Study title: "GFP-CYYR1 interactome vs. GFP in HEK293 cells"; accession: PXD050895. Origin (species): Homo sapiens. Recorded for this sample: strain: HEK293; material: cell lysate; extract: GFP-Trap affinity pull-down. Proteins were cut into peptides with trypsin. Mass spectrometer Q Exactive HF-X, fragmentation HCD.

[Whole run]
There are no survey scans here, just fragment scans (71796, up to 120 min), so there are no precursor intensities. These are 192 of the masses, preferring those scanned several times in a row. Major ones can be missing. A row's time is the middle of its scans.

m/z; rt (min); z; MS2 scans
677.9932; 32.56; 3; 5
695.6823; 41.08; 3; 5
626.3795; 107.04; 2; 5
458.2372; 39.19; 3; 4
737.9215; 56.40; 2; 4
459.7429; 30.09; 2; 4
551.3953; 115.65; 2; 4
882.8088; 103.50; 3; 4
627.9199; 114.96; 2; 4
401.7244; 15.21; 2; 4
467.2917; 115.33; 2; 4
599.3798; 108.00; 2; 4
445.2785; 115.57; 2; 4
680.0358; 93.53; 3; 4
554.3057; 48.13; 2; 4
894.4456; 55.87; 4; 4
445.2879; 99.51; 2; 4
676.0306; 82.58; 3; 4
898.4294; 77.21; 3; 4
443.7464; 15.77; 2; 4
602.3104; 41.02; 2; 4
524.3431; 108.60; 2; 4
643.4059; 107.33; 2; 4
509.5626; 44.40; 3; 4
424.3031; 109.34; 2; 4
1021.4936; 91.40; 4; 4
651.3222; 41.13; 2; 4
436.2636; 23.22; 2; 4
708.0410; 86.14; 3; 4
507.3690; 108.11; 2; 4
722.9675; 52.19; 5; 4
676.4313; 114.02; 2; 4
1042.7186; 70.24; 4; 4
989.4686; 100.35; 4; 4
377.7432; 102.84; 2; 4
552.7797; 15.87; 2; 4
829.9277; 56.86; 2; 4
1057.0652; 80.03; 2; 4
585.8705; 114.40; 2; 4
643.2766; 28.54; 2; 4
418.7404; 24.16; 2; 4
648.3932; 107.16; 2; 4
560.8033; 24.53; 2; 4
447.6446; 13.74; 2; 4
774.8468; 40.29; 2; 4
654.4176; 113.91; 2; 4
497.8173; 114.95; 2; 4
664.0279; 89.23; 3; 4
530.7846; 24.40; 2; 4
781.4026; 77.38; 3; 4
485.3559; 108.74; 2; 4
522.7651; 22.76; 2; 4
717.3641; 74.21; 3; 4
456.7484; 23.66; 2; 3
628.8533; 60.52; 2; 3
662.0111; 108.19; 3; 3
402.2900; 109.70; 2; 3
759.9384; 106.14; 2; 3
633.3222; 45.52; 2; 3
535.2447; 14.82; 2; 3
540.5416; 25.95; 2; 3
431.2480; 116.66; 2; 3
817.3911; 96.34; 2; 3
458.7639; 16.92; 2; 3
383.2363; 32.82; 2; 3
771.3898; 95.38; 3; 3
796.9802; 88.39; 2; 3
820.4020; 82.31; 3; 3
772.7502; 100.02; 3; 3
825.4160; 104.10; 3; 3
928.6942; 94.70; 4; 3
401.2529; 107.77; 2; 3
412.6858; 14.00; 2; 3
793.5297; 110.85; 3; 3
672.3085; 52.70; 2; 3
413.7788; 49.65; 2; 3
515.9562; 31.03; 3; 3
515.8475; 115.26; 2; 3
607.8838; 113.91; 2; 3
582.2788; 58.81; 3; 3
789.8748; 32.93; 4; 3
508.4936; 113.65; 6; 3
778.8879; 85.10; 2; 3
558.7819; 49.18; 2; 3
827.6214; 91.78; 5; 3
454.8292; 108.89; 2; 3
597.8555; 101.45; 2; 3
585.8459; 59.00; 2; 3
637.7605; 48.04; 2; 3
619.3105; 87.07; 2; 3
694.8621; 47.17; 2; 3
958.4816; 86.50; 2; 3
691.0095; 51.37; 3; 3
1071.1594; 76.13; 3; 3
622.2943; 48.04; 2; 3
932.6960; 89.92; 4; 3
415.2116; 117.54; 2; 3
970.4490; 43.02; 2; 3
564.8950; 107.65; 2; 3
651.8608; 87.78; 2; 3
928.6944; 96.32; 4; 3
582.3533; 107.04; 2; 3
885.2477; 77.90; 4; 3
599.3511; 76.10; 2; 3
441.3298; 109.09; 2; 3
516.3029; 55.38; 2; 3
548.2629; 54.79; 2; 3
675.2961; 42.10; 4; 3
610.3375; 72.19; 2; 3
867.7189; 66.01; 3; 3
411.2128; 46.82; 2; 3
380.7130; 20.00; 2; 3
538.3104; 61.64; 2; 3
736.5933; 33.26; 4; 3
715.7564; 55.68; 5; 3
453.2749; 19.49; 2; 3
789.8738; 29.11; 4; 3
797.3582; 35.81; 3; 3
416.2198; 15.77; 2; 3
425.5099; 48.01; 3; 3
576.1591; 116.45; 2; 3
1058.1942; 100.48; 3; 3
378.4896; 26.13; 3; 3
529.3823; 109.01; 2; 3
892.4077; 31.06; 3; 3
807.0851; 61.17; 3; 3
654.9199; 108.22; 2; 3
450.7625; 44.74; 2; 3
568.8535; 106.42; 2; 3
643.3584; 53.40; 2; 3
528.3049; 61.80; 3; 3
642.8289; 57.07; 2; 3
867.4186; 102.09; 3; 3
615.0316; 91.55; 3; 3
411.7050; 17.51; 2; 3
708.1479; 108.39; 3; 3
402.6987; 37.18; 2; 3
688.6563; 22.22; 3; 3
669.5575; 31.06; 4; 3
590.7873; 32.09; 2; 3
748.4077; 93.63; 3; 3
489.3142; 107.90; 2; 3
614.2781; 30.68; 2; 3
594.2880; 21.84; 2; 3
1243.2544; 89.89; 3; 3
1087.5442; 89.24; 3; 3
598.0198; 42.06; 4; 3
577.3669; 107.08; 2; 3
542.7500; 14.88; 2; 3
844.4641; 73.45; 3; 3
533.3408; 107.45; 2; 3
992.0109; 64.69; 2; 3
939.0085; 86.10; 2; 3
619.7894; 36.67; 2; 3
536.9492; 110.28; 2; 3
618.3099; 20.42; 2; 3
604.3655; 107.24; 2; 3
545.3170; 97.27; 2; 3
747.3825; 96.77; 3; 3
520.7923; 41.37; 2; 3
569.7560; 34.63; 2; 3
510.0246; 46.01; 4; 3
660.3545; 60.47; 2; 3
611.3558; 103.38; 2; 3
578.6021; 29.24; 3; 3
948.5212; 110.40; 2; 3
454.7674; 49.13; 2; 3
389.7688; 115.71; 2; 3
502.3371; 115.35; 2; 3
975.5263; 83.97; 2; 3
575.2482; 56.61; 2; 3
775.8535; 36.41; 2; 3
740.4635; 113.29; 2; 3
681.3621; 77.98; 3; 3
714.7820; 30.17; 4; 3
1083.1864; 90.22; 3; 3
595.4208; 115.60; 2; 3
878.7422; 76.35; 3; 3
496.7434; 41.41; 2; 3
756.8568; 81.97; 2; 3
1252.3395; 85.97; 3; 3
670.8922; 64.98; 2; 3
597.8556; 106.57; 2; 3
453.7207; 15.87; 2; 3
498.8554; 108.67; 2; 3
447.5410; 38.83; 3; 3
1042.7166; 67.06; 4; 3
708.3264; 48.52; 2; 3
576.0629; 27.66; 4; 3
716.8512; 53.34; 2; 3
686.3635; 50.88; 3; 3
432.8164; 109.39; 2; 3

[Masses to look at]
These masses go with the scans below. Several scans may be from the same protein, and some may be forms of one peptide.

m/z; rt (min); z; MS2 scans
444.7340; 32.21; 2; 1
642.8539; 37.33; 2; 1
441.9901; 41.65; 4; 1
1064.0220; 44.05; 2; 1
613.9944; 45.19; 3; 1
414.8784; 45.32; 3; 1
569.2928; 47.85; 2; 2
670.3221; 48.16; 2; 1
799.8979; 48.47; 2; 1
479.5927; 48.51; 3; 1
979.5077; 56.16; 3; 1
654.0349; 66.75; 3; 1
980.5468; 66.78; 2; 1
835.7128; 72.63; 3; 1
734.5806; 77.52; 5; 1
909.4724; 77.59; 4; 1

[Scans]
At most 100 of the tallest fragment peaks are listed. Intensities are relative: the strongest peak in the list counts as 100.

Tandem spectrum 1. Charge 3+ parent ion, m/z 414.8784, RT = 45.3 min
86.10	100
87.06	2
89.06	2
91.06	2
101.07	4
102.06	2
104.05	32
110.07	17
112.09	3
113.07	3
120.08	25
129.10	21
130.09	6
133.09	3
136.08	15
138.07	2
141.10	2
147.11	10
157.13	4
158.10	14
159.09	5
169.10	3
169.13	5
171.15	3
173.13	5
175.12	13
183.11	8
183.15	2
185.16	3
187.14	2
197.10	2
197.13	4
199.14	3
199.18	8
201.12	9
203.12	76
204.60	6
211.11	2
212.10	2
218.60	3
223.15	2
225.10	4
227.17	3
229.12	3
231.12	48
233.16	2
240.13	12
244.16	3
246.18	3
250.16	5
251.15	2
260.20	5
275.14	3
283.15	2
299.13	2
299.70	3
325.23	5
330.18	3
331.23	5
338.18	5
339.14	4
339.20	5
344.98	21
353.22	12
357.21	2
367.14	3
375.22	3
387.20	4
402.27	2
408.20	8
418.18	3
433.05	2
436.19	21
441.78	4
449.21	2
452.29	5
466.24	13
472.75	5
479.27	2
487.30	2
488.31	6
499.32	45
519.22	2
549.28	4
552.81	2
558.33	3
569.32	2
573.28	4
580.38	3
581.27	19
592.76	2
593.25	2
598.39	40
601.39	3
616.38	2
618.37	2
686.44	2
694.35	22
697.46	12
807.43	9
First choice: PNSHILDQYR
Conf.: near certain, 99%
Protein: Cystathionine beta-synthase (CBS, P35520)
Peak labels:
imm. L/I: 86.10
imm. N: 87.06
imm. Q: 101.07
imm. H: 110.07
imm. R-17: 112.09
imm. Y: 136.08
y1: 175.12
b2: 212.10
b4^2+: 218.60
b5^2+: 275.14
b3: 299.13
y2: 338.18
internal NSH: 339.14
a4: 408.20
b4-18: 418.18
b4: 436.19
y3-17: 449.21
y3: 466.24
y7^2+: 472.75
b5: 549.28
y9^2+: 573.28
y4: 581.27
y5: 694.35
y6: 807.43

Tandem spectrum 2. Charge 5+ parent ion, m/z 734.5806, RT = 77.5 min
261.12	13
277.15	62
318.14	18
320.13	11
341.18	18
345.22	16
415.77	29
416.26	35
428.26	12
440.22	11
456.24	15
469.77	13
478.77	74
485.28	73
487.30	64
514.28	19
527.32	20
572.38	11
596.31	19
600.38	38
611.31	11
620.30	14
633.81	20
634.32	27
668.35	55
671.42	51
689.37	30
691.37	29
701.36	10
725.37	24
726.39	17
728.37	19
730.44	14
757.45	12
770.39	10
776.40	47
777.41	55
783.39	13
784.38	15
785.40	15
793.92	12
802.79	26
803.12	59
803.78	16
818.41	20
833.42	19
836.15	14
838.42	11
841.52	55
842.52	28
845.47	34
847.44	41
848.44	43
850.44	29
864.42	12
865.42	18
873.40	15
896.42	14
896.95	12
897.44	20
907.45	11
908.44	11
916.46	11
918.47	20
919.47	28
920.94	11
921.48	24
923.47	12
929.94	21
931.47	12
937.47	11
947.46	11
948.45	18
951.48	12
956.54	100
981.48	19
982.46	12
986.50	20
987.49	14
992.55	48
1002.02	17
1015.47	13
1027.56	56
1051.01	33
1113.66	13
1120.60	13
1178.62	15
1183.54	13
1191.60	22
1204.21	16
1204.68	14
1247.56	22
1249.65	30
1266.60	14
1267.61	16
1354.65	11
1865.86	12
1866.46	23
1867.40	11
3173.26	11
First choice: M(ox)IEDAERDGTLKPGDTIIEPTSGNTGIGLALAAAVR
Conf.: very likely, 90%
Protein: Cystathionine beta-synthase (CBS, P35520)
Peak labels:
b2: 261.12
y3: 345.22
y4: 416.26
y5: 487.30
y6: 600.38
b17^3+: 620.30
y7: 671.42
y9: 841.52
b16^2+: 873.40
b17-18^2+: 920.94
b17^2+: 929.94
b19^2+: 1051.01
b11: 1247.56

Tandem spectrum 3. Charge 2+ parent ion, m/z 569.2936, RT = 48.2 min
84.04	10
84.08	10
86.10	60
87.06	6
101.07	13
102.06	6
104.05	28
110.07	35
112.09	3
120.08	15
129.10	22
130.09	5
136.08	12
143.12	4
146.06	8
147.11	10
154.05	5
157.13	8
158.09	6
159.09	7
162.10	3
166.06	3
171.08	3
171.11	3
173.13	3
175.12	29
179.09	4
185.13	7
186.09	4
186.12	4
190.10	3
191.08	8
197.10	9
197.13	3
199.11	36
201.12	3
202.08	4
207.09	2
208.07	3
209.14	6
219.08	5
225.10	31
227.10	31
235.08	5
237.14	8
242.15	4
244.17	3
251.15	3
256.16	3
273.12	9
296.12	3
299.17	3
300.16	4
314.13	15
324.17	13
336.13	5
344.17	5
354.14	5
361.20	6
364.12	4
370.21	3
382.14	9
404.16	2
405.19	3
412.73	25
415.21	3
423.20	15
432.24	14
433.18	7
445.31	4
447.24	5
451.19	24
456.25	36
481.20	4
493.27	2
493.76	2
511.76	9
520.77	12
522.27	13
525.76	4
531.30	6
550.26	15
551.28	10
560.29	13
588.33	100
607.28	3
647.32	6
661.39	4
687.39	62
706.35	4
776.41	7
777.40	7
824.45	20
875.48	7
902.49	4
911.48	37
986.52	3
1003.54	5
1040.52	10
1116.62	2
First choice: PESHVGVAWR
Conf.: near certain, 99%
Protein: Cystathionine beta-synthase (CBS, P35520)
Peak labels:
imm. E-18: 84.04
imm. E: 102.06
imm. H: 110.07
imm. R-17: 112.09
internal VA-28: 143.12
y1-17: 158.09
imm. W: 159.09
internal VA: 171.11
y1: 175.12
internal SH-28: 197.10
a2: 199.11
internal SH-18: 207.09
internal HV-28: 209.14
internal SH: 225.10
b2: 227.10
internal HV: 237.14
internal VGV: 256.16
b3-18: 296.12
b3: 314.13
internal SHV: 324.17
internal ESH-18: 336.13
y2-17: 344.17
internal ESH: 354.14
y2: 361.20
y7^2+: 412.73
y3-17: 415.21
a4: 423.20
y3: 432.24
b4-18: 433.18
y8-18^2+: 447.24
b4: 451.19
y8^2+: 456.25
y9-18^2+: 511.76
y9^2+: 520.77
a5: 522.27
y4: 531.30
b5: 550.26
precursor-18^2+: 560.29
y5: 588.33
b6: 607.28
y6: 687.39
b7: 706.35
b8: 777.40
y7: 824.45
y8: 911.48
y9: 1040.52

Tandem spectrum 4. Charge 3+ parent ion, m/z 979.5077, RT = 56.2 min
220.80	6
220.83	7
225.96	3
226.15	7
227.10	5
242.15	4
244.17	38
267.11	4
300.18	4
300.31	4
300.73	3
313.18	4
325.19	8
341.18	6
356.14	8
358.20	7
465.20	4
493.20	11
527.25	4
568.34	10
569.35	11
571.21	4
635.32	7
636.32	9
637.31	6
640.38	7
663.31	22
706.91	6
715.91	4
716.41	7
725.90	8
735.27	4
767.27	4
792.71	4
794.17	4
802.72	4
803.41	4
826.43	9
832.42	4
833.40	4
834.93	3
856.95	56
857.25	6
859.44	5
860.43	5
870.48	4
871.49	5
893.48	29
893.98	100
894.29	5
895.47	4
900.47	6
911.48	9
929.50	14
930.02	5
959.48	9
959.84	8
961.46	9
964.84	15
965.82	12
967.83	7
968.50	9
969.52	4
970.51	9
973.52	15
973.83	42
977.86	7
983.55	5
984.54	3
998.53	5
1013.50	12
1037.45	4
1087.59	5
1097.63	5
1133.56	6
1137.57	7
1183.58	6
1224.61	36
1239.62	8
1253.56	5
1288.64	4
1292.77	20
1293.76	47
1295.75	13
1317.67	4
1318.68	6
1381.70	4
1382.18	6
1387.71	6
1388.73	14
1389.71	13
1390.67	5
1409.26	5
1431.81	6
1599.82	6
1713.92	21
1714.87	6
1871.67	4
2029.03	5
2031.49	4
First choice: ALGAEIVRTPTNARFDSPESHVGVAWR
Conf.: very likely, 90%
Protein: Cystathionine beta-synthase (CBS, P35520)
Peak labels:
b3: 242.15
b4: 313.18
b14^2+: 725.90
b16^2+: 856.95
y8-18: 893.48
b17^2+: 900.47
y8: 911.48
precursor-18^3+: 973.52
precursor-17^3+: 973.83
b19^2+: 1013.50
y20-17^2+: 1133.56
y10: 1137.57
y11: 1224.61
y22-17^2+: 1239.62
b25^2+: 1288.64
b26^2+: 1381.70

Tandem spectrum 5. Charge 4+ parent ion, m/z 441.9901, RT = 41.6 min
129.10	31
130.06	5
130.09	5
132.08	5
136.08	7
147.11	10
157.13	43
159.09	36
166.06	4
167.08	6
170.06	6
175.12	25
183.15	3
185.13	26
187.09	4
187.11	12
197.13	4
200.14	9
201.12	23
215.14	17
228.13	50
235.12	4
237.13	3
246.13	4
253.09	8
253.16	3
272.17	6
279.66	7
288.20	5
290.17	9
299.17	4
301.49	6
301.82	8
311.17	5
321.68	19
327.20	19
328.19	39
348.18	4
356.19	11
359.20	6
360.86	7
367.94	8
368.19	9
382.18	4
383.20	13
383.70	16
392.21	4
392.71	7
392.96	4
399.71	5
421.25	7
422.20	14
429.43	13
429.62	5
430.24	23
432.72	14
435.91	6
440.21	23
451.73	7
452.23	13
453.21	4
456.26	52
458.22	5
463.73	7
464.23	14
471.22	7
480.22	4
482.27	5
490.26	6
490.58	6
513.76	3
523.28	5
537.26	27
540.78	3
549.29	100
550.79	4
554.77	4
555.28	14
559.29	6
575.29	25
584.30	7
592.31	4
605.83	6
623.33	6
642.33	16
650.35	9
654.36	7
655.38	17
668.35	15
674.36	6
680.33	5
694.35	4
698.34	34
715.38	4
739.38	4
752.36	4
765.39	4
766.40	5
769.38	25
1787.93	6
First choice: EAKEPLWIRPDAPSR
Conf.: near certain, 99%
Protein: Cystathionine beta-synthase (CBS, P35520)
Peak labels:
imm. W: 159.09
y1: 175.12
b3-18: 311.17
y3: 359.20
y7^2+: 399.71
y4: 430.24
b4-18: 440.21
y8^2+: 456.26
b4: 458.22
internal IRPD: 482.27
b5-18: 537.26
y9-17^2+: 540.78
y9^2+: 549.29
b5: 555.28
y10^2+: 605.83
b6-18: 650.35
y11^2+: 654.36
b6: 668.35

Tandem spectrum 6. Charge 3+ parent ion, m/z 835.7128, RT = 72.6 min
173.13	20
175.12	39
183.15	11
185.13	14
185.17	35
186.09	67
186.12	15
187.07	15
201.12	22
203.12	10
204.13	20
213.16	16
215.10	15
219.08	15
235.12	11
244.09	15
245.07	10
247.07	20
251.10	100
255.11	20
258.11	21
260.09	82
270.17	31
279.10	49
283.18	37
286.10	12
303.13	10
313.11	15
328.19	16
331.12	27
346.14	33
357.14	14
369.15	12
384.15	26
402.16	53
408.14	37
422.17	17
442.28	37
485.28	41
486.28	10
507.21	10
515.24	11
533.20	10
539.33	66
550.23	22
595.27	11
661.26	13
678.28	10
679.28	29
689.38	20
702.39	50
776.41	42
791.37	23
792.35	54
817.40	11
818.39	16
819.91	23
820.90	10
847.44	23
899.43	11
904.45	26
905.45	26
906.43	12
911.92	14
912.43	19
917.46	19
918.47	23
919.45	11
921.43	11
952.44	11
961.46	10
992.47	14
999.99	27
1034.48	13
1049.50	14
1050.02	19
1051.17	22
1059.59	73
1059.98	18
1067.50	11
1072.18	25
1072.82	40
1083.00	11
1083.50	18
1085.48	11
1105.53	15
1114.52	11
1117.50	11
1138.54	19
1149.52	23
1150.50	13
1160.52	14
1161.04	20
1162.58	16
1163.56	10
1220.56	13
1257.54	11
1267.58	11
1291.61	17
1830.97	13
First choice: NASNPLAHYDTTADEILQ(deam)QCDGK
Conf.: very likely, 95%
Protein: Cystathionine beta-synthase (CBS, P35520)
Peak labels:
b2: 186.09
y2-18: 186.12
y2: 204.13
b3-18: 255.11
b4-18: 369.15
y4: 422.17
y5-17: 533.20
y5: 550.23
y6-18: 661.26
y6: 679.28
y7: 792.35
y8: 905.45
y9: 1034.48
y19^2+: 1059.98
b10: 1083.50
b20-17^2+: 1085.48
y10: 1149.52
y21^2+: 1160.52
y11: 1220.56
b12-18: 1267.58

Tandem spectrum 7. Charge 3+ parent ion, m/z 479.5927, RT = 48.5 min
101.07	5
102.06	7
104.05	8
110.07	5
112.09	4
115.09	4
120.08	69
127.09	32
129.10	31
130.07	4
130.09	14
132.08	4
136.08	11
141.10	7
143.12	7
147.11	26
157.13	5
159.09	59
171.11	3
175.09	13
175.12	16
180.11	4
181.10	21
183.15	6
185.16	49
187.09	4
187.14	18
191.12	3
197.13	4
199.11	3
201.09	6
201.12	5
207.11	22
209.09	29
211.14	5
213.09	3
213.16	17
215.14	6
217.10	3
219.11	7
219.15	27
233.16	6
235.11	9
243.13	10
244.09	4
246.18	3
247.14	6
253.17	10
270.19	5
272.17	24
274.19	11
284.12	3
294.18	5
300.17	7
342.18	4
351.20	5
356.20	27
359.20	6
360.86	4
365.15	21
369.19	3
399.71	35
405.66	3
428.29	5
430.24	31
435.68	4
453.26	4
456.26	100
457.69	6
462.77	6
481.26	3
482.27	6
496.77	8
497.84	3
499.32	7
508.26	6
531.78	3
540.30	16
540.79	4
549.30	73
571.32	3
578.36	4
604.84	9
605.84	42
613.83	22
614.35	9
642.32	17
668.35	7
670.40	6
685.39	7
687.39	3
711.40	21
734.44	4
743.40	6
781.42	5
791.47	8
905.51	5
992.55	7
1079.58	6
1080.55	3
Compared with scan 5, the neutral mass is about 328.18 Da lighter. Shared peaks include that scan's y1, y3, y4, y7^2+, y8^2+, y9^2+ and y10^2+.
First choice: EPLWIRPDAPSR
Conf.: near certain, 99%
Protein: Cystathionine beta-synthase (CBS, P35520)
Peak labels:
a1: 102.06
imm. R-17: 112.09
imm. W: 159.09
y1: 175.12
y3^2+: 180.11
a2: 199.11
y4-17^2+: 207.11
b2-18: 209.09
internal PDA: 284.12
y3-17: 342.18
y3: 359.20
internal RPD: 369.19
y7^2+: 399.71
y4: 430.24
y8^2+: 456.26
internal IRPD: 482.27
b4-18: 508.26
y9-18^2+: 540.30
y9-17^2+: 540.79
y9^2+: 549.30
y10^2+: 605.84
y6: 642.32
y9-18: 1079.58
y9-17: 1080.55
Likely also present: VLFSSNGGVVKGFK, 3+, precursor 480.27. Ions: y1 147.11, b2 213.16, y2 294.18, y3 351.20, y5 578.36, y8 791.47, y10 992.55

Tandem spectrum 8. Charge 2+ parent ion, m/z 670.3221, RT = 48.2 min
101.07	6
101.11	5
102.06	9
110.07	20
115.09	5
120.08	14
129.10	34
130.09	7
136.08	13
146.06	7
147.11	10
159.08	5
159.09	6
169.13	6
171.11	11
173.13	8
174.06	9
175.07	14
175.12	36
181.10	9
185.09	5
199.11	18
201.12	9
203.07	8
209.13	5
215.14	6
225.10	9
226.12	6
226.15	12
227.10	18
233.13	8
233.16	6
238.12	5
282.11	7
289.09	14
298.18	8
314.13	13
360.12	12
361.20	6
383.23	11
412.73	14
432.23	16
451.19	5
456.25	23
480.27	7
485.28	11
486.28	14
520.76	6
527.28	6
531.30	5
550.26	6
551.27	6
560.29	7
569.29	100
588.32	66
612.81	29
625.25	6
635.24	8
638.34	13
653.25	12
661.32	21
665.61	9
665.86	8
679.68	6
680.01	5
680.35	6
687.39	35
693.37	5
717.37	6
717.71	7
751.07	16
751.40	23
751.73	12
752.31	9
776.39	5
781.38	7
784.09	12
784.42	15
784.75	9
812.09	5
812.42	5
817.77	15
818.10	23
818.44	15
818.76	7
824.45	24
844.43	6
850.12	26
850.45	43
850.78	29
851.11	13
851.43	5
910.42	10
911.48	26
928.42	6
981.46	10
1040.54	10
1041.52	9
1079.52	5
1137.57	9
Relative to scan 3, the neutral mass is about 202.06 Da heavier. The peaks in common include that scan's y3, y5, y6, y7, y7^2+, y8, y8^2+ and y9. Moved by the same mass: that scan's b4 to 653.25 (b6 here).
First choice: DSPESHVGVAWR
Conf.: near certain, 99%
Protein: Cystathionine beta-synthase (CBS, P35520)
Peak labels:
imm. E: 102.06
imm. H: 110.07
imm. W: 159.09
a2: 175.07
y1: 175.12
b2: 203.07
b3-18: 282.11
internal SPE: 314.13
y2: 361.20
y7^2+: 412.73
y3: 432.23
y8^2+: 456.25
y10-18^2+: 560.29
y10^2+: 569.29
y5: 588.32
y11^2+: 612.81
b6-18: 635.24
b6: 653.25
precursor-18^2+: 661.32
y6: 687.39
y7: 824.45
y8: 911.48
y9: 1040.54
y10: 1137.57

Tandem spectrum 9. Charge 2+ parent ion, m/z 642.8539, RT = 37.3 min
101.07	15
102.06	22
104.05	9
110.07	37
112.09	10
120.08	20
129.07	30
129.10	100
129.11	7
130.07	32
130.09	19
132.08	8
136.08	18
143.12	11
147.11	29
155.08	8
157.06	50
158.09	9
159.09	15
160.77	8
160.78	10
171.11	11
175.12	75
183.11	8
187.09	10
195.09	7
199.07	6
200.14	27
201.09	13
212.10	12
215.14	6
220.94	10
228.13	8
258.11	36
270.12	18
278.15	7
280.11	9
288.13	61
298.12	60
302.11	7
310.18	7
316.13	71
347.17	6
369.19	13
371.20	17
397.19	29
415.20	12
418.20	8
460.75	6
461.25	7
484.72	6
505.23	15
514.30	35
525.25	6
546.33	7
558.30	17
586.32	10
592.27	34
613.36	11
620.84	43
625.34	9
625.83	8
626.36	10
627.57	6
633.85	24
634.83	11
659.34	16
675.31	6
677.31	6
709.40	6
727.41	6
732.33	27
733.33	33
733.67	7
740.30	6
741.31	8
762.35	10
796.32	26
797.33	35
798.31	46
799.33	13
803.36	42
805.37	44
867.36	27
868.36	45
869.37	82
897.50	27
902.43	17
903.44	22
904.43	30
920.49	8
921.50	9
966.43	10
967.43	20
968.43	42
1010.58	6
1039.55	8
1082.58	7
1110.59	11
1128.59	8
First choice: GAEIVRTPTNAR
Conf.: near certain, 99%
Protein: Cystathionine beta-synthase (CBS, P35520)
Peak labels:
a2: 101.07
imm. E: 102.06
imm. R-17: 112.09
b2: 129.07
imm. R: 129.11
y1-17: 158.09
y1: 175.12
b3: 258.11
b4: 371.20
y4: 461.25
y9^2+: 514.30
y5: 558.30
b6: 626.36
precursor-18^2+: 633.85
y6: 659.34
b7-18: 709.40
b7: 727.41
y8-17: 897.50
y9-17: 1010.58
b10: 1039.55
b11: 1110.59

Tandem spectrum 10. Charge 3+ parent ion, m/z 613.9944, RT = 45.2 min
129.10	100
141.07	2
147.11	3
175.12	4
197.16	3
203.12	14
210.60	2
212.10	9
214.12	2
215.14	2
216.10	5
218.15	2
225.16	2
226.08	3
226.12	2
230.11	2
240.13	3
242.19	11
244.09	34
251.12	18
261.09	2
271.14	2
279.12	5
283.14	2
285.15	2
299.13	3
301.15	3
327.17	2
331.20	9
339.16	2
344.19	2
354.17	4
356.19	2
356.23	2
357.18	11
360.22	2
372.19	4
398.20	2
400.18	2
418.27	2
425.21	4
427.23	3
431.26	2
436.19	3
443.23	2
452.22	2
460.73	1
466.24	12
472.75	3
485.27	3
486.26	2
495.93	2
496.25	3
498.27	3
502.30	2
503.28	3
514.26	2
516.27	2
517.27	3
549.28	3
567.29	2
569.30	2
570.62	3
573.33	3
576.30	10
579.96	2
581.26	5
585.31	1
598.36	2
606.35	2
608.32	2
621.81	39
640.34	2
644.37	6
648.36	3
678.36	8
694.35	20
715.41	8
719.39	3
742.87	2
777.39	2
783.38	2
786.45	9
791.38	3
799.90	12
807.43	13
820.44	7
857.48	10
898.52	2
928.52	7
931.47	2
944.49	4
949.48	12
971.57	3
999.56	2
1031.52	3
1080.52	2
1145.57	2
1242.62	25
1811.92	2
Against scan 1, the neutral mass is about 597.35 Da heavier. Recurring here: that scan's y1, y3, y4, y5, y6 and y7^2+. Moved by the same mass, divided by the ion's charge: scan 1's b4^2+ to 517.27 (b9^2+ here).
First choice: LKNEIPNSHILDQYR
Conf.: near certain, 99%
Protein: Cystathionine beta-synthase (CBS, P35520)
Peak labels:
y1: 175.12
b2-17: 225.16
b2: 242.19
internal PNS: 299.13
y5-17^2+: 339.16
internal KNE-18: 354.17
b3: 356.23
internal NEI: 357.18
internal KNE: 372.19
internal PNSH: 436.19
internal NSHI: 452.22
y3: 466.24
y7^2+: 472.75
b4: 485.27
y8^2+: 516.27
b9^2+: 517.27
internal PNSHI: 549.28
y14^3+: 576.30
y4: 581.26
b5: 598.36
precursor-17^3+: 608.32
y10^2+: 621.81
y11^2+: 678.36
y5: 694.35
y12^2+: 742.87
y13-17^2+: 791.38
y13^2+: 799.90
y6: 807.43
y7: 944.49
y8: 1031.52
y9: 1145.57
y10: 1242.62

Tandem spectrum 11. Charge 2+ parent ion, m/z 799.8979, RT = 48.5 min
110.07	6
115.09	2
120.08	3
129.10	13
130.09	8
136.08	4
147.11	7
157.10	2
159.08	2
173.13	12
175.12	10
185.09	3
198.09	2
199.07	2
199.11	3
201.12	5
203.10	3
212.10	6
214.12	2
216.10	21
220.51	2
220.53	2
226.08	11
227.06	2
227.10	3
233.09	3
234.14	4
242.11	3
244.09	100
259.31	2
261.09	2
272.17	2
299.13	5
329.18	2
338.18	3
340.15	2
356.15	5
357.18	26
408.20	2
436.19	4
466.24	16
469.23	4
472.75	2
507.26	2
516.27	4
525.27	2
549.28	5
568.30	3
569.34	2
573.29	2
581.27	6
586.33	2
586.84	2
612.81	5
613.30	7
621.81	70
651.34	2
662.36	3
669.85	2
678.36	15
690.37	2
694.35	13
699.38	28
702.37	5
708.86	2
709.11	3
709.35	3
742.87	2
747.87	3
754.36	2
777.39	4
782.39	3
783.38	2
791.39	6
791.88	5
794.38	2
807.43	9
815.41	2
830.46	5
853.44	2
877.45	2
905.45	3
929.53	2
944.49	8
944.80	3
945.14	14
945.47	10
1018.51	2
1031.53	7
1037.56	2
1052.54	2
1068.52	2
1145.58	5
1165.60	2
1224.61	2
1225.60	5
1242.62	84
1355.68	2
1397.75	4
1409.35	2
Compared with scan 10, the neutral mass is about 241.18 Da lighter. The peaks in common include that scan's y7^2+, y8, y8^2+, y9, y10, y10^2+, y11^2+ and y12^2+. Moved by the same mass: that scan's b4 to 244.09 (b2 here), b5 to 357.18 (b3 here).
First choice: NEIPNSHILDQYR
Conf.: near certain, 99%
Protein: Cystathionine beta-synthase (CBS, P35520)
Peak labels:
imm. H: 110.07
imm. Y: 136.08
y1: 175.12
internal PN: 212.10
a2: 216.10
b2-18: 226.08
b2-17: 227.06
b2: 244.09
internal PNS: 299.13
a3: 329.18
y2: 338.18
b3-17: 340.15
b3: 357.18
internal PNSH: 436.19
y3: 466.24
y7^2+: 472.75
y8-18^2+: 507.26
y8^2+: 516.27
internal PNSHI: 549.28
y9^2+: 573.29
y4: 581.27
y10-18^2+: 612.81
y10-17^2+: 613.30
y10^2+: 621.81
internal PNSHIL: 662.36
y11^2+: 678.36
y5: 694.35
y12^2+: 742.87
precursor-17^2+: 791.39
y6: 807.43
a8: 877.45
b8: 905.45
y7: 944.49
y8: 1031.53
y9: 1145.58
y10-18: 1224.61
y10-17: 1225.60
y10: 1242.62

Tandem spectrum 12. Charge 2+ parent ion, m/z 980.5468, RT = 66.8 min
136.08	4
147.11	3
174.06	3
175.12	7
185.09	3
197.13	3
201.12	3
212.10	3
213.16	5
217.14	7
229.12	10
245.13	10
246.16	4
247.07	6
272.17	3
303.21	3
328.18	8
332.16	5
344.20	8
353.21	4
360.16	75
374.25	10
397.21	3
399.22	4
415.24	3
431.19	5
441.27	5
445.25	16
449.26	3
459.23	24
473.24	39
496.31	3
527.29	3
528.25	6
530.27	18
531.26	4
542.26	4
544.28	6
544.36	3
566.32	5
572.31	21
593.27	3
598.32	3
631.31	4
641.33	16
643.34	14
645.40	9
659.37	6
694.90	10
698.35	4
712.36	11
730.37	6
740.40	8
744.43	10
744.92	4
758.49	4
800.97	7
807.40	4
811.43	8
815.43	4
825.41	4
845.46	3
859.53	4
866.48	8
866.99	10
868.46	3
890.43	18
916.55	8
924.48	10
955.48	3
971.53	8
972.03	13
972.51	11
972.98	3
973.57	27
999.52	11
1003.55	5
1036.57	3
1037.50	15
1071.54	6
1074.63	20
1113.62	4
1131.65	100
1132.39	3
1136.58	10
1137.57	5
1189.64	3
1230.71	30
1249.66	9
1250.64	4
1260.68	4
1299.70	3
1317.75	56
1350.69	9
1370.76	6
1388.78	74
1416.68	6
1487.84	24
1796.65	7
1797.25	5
First choice: LDMLVASVGTGGTITGIARK
Conf.: near certain, 99%
Protein: Cystathionine beta-synthase (CBS, P35520)
Peak labels:
y1: 147.11
a2: 201.12
internal LV: 213.16
internal ML-28: 217.14
b2: 229.12
internal ML: 245.13
internal DM: 247.07
y2: 303.21
a3: 332.16
internal MLV: 344.20
b3: 360.16
y3: 374.25
internal MLVA: 415.24
a4: 445.25
internal DMLV: 459.23
b4: 473.24
y5: 544.36
y12^2+: 566.32
b5: 572.31
b6: 643.34
y6: 645.40
y14^2+: 659.37
y15^2+: 694.90
b7-18: 712.36
b7: 730.37
y16^2+: 744.43
y7: 758.49
y17^2+: 800.97
b8-18: 811.43
y8: 859.53
y18^2+: 866.48
b9-18: 868.46
y9: 916.55
precursor-18^2+: 971.53
precursor-17^2+: 972.03
y10: 973.57
y11: 1074.63
y12-18: 1113.62
y12: 1131.65
y13: 1230.71
y14: 1317.75
y15-18: 1370.76
y15: 1388.78
y16: 1487.84

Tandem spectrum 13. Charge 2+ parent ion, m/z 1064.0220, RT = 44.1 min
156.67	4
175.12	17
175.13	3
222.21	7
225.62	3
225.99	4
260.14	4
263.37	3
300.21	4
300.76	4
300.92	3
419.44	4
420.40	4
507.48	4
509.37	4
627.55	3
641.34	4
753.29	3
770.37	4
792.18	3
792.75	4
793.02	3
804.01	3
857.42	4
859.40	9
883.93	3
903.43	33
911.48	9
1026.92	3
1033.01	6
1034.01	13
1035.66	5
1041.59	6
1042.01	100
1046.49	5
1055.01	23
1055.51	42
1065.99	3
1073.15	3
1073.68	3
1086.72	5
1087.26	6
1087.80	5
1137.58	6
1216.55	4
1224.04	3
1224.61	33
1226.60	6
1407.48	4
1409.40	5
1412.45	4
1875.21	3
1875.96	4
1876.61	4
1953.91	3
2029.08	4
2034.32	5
Compared with scan 8, the neutral mass is about 787.40 Da heavier. The peaks in common include scan 8's y1, y8 and y10.
First choice: TPTNARFDSPESHVGVAWR
Conf.: very likely, 90%
Protein: Cystathionine beta-synthase (CBS, P35520)
Peak labels:
y1: 175.12
b6: 641.34
b14^2+: 770.37
y15^2+: 857.42
b17^2+: 883.93
b8: 903.43
y8: 911.48
precursor-18^2+: 1055.01
precursor-17^2+: 1055.51
y10: 1137.58
b11: 1216.55
y11: 1224.61

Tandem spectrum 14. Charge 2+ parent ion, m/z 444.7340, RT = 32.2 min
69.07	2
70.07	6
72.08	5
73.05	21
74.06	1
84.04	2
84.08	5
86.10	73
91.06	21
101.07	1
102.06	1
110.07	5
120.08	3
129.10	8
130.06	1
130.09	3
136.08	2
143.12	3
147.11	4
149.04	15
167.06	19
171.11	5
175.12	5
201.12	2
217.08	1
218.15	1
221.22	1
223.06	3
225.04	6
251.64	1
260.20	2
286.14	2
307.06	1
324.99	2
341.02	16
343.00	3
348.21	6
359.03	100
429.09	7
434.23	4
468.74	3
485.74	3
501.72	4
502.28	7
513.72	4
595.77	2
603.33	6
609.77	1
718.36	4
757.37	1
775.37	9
First choice: IGDTPMVR
Conf.: near certain, 99%
Protein: Cystathionine beta-synthase (CBS, P35520)
Peak labels:
imm. P: 70.07
imm. V: 72.08
imm. T: 74.06
imm. L/I: 86.10
a2: 143.12
b2: 171.11
y1: 175.12
y4^2+: 251.64
b3: 286.14
y4: 502.28
y5: 603.33
y6: 718.36
y7-18: 757.37
y7: 775.37

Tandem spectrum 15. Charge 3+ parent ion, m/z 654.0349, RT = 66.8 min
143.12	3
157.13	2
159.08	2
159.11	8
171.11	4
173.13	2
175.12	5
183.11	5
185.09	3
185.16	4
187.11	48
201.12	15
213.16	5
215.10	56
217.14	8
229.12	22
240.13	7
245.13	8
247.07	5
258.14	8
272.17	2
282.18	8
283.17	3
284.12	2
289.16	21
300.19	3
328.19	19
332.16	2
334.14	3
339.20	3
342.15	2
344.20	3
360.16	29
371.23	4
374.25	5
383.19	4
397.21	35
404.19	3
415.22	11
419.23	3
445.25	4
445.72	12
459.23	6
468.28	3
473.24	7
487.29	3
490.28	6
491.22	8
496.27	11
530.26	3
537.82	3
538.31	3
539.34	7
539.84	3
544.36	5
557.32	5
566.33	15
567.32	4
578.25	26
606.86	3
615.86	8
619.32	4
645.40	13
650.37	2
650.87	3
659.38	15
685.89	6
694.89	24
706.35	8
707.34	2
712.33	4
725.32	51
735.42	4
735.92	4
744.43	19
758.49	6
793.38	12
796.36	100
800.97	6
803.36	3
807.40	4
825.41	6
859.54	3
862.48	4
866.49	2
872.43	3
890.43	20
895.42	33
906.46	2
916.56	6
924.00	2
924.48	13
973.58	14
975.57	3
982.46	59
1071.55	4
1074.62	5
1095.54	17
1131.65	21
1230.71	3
The same neutral mass as scan 12, in a different charge state and at about the same time. Recurring here: that scan's y12, y12^2+, y13, y14^2+, y15^2+, y16^2+, y17^2+ and y18^2+.
First choice: LDMLVASVGTGGTITGIARK
Conf.: near certain, 99%
Protein: Cystathionine beta-synthase (CBS, P35520)
Peak labels:
a2: 201.12
b2: 229.12
internal VAS-18: 240.13
internal VAS: 258.14
a3: 332.16
b3-18: 342.15
internal MLV: 344.20
b3: 360.16
y7-17^2+: 371.23
y3: 374.25
a4: 445.25
internal DMLV: 459.23
b4: 473.24
y10^2+: 487.29
y11^2+: 537.82
y11^2+ isotope: 538.31
y12-18^2+: 557.32
y12^2+: 566.33
y13-18^2+: 606.86
y13^2+: 615.86
y6: 645.40
y14-18^2+: 650.37
y14-18^2+ isotope: 650.87
y14^2+: 659.38
y15-18^2+: 685.89
y15^2+: 694.89
y16-18^2+: 735.42
y16-17^2+: 735.92
y16^2+: 744.43
y7: 758.49
y17^2+: 800.97
y8: 859.54
y18^2+: 866.49
y9: 916.56
y19^2+: 924.00
y10: 973.58
y11: 1074.62
y12: 1131.65
y13: 1230.71
Likely also present: GDTLSHTLVFPSSEAFPR, 3+, precursor 654.33. Ions: y1 175.12, y2 272.17, y4 490.28, y5 619.32, y6 706.35, b7 712.33, y7 793.38, b8 825.41, y8 890.43, b9 924.48, b10 1071.55

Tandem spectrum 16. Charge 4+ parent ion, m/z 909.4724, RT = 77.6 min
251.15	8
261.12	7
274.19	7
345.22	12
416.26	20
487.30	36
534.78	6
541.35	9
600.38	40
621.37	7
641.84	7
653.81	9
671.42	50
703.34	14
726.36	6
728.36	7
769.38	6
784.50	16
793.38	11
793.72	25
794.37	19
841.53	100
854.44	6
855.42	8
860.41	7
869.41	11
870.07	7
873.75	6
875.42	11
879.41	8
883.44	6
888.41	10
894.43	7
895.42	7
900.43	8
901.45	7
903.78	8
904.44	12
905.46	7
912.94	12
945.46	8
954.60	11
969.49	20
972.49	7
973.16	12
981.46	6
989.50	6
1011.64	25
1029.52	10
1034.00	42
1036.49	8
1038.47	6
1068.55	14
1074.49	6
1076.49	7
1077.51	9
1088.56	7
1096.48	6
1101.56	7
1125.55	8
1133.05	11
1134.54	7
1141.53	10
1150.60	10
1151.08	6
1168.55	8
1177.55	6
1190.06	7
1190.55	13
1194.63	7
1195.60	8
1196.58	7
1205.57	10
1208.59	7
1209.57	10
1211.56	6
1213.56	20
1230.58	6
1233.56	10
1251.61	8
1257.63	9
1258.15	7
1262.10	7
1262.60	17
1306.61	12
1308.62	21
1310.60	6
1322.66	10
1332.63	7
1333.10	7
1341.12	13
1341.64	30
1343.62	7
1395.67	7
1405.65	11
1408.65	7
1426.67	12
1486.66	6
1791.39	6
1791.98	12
First choice: MIED(-h2o)AERDGTLKPGDTIIEPTSGNTGIGLALAAAVR
Conf.: long shot, 10%
Alternatives: MIEDAERD(-h2o)GTLKPGDTIIEPTSGNTGIGLALAAAVR - long shot, 10%; MIE(-h2o)DAERDGTLKPGDTIIEPTSGNTGIGLALAAAVR - long shot, 5%; MIEDAE(-h2o)RDGTLKPGDTIIEPTSGNTGIGLALAAAVR - long shot, 5%; other - likely, 70%
Protein: Cystathionine beta-synthase (CBS, P35520), if the peptide is right
Peak labels under the best match:
y2: 274.19
y3: 345.22
y4: 416.26
y5: 487.30
y6: 600.38
y7: 671.42
y8: 784.50
y9: 841.53
b25^3+: 875.42
b26^3+: 894.43
b17-17^2+: 904.44
b17^2+: 912.94
y10: 954.60
b18^2+: 969.49
y11: 1011.64
b19^2+: 1034.00
b21^2+: 1133.05
b23-17^2+: 1196.58
b11: 1213.56
b24^2+: 1262.10
b24^2+ isotope: 1262.60
b26-17^2+: 1332.63
b26^2+: 1341.12
b12: 1341.64

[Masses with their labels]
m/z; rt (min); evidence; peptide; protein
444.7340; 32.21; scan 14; IGDTPMVR; CBS
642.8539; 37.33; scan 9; GAEIVRTPTNAR; CBS
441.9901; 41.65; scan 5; EAKEPLWIRPDAPSR; CBS
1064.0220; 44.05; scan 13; TPTNARFDSPESHVGVAWR; CBS
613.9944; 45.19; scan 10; LKNEIPNSHILDQYR; CBS
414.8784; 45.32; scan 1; PNSHILDQYR; CBS
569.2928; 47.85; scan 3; PESHVGVAWR; CBS
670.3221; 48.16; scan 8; DSPESHVGVAWR; CBS
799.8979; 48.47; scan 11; NEIPNSHILDQYR; CBS
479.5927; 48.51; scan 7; EPLWIRPDAPSR; CBS
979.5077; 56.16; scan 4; ALGAEIVRTPTNARFDSPESHVGVAWR; CBS
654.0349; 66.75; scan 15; LDMLVASVGTGGTITGIARK; CBS
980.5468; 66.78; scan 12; LDMLVASVGTGGTITGIARK; CBS
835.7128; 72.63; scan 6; NASNPLAHYDTTADEILQ(deam)QCDGK; CBS
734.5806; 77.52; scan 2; M(ox)IEDAERDGTLKPGDTIIEPTSGNTGIGLALAAAVR; CBS
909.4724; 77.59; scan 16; MIED(-h2o)AERDGTLKPGDTIIEPTSGNTGIGLALAAAVR (only a guess); CBS, if the peptide is right

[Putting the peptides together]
- Scans 1, 2, 3, 4, 5, 6, 7, 8, 9, 10, 11, 12, 13, 14 and 15: 14 peptides of Cystathionine beta-synthase (CBS, P35520). These scans cover residues 37-51, 84-91, 126-161 and 183-267 of its 551 residues. Scan 16 may belong here too.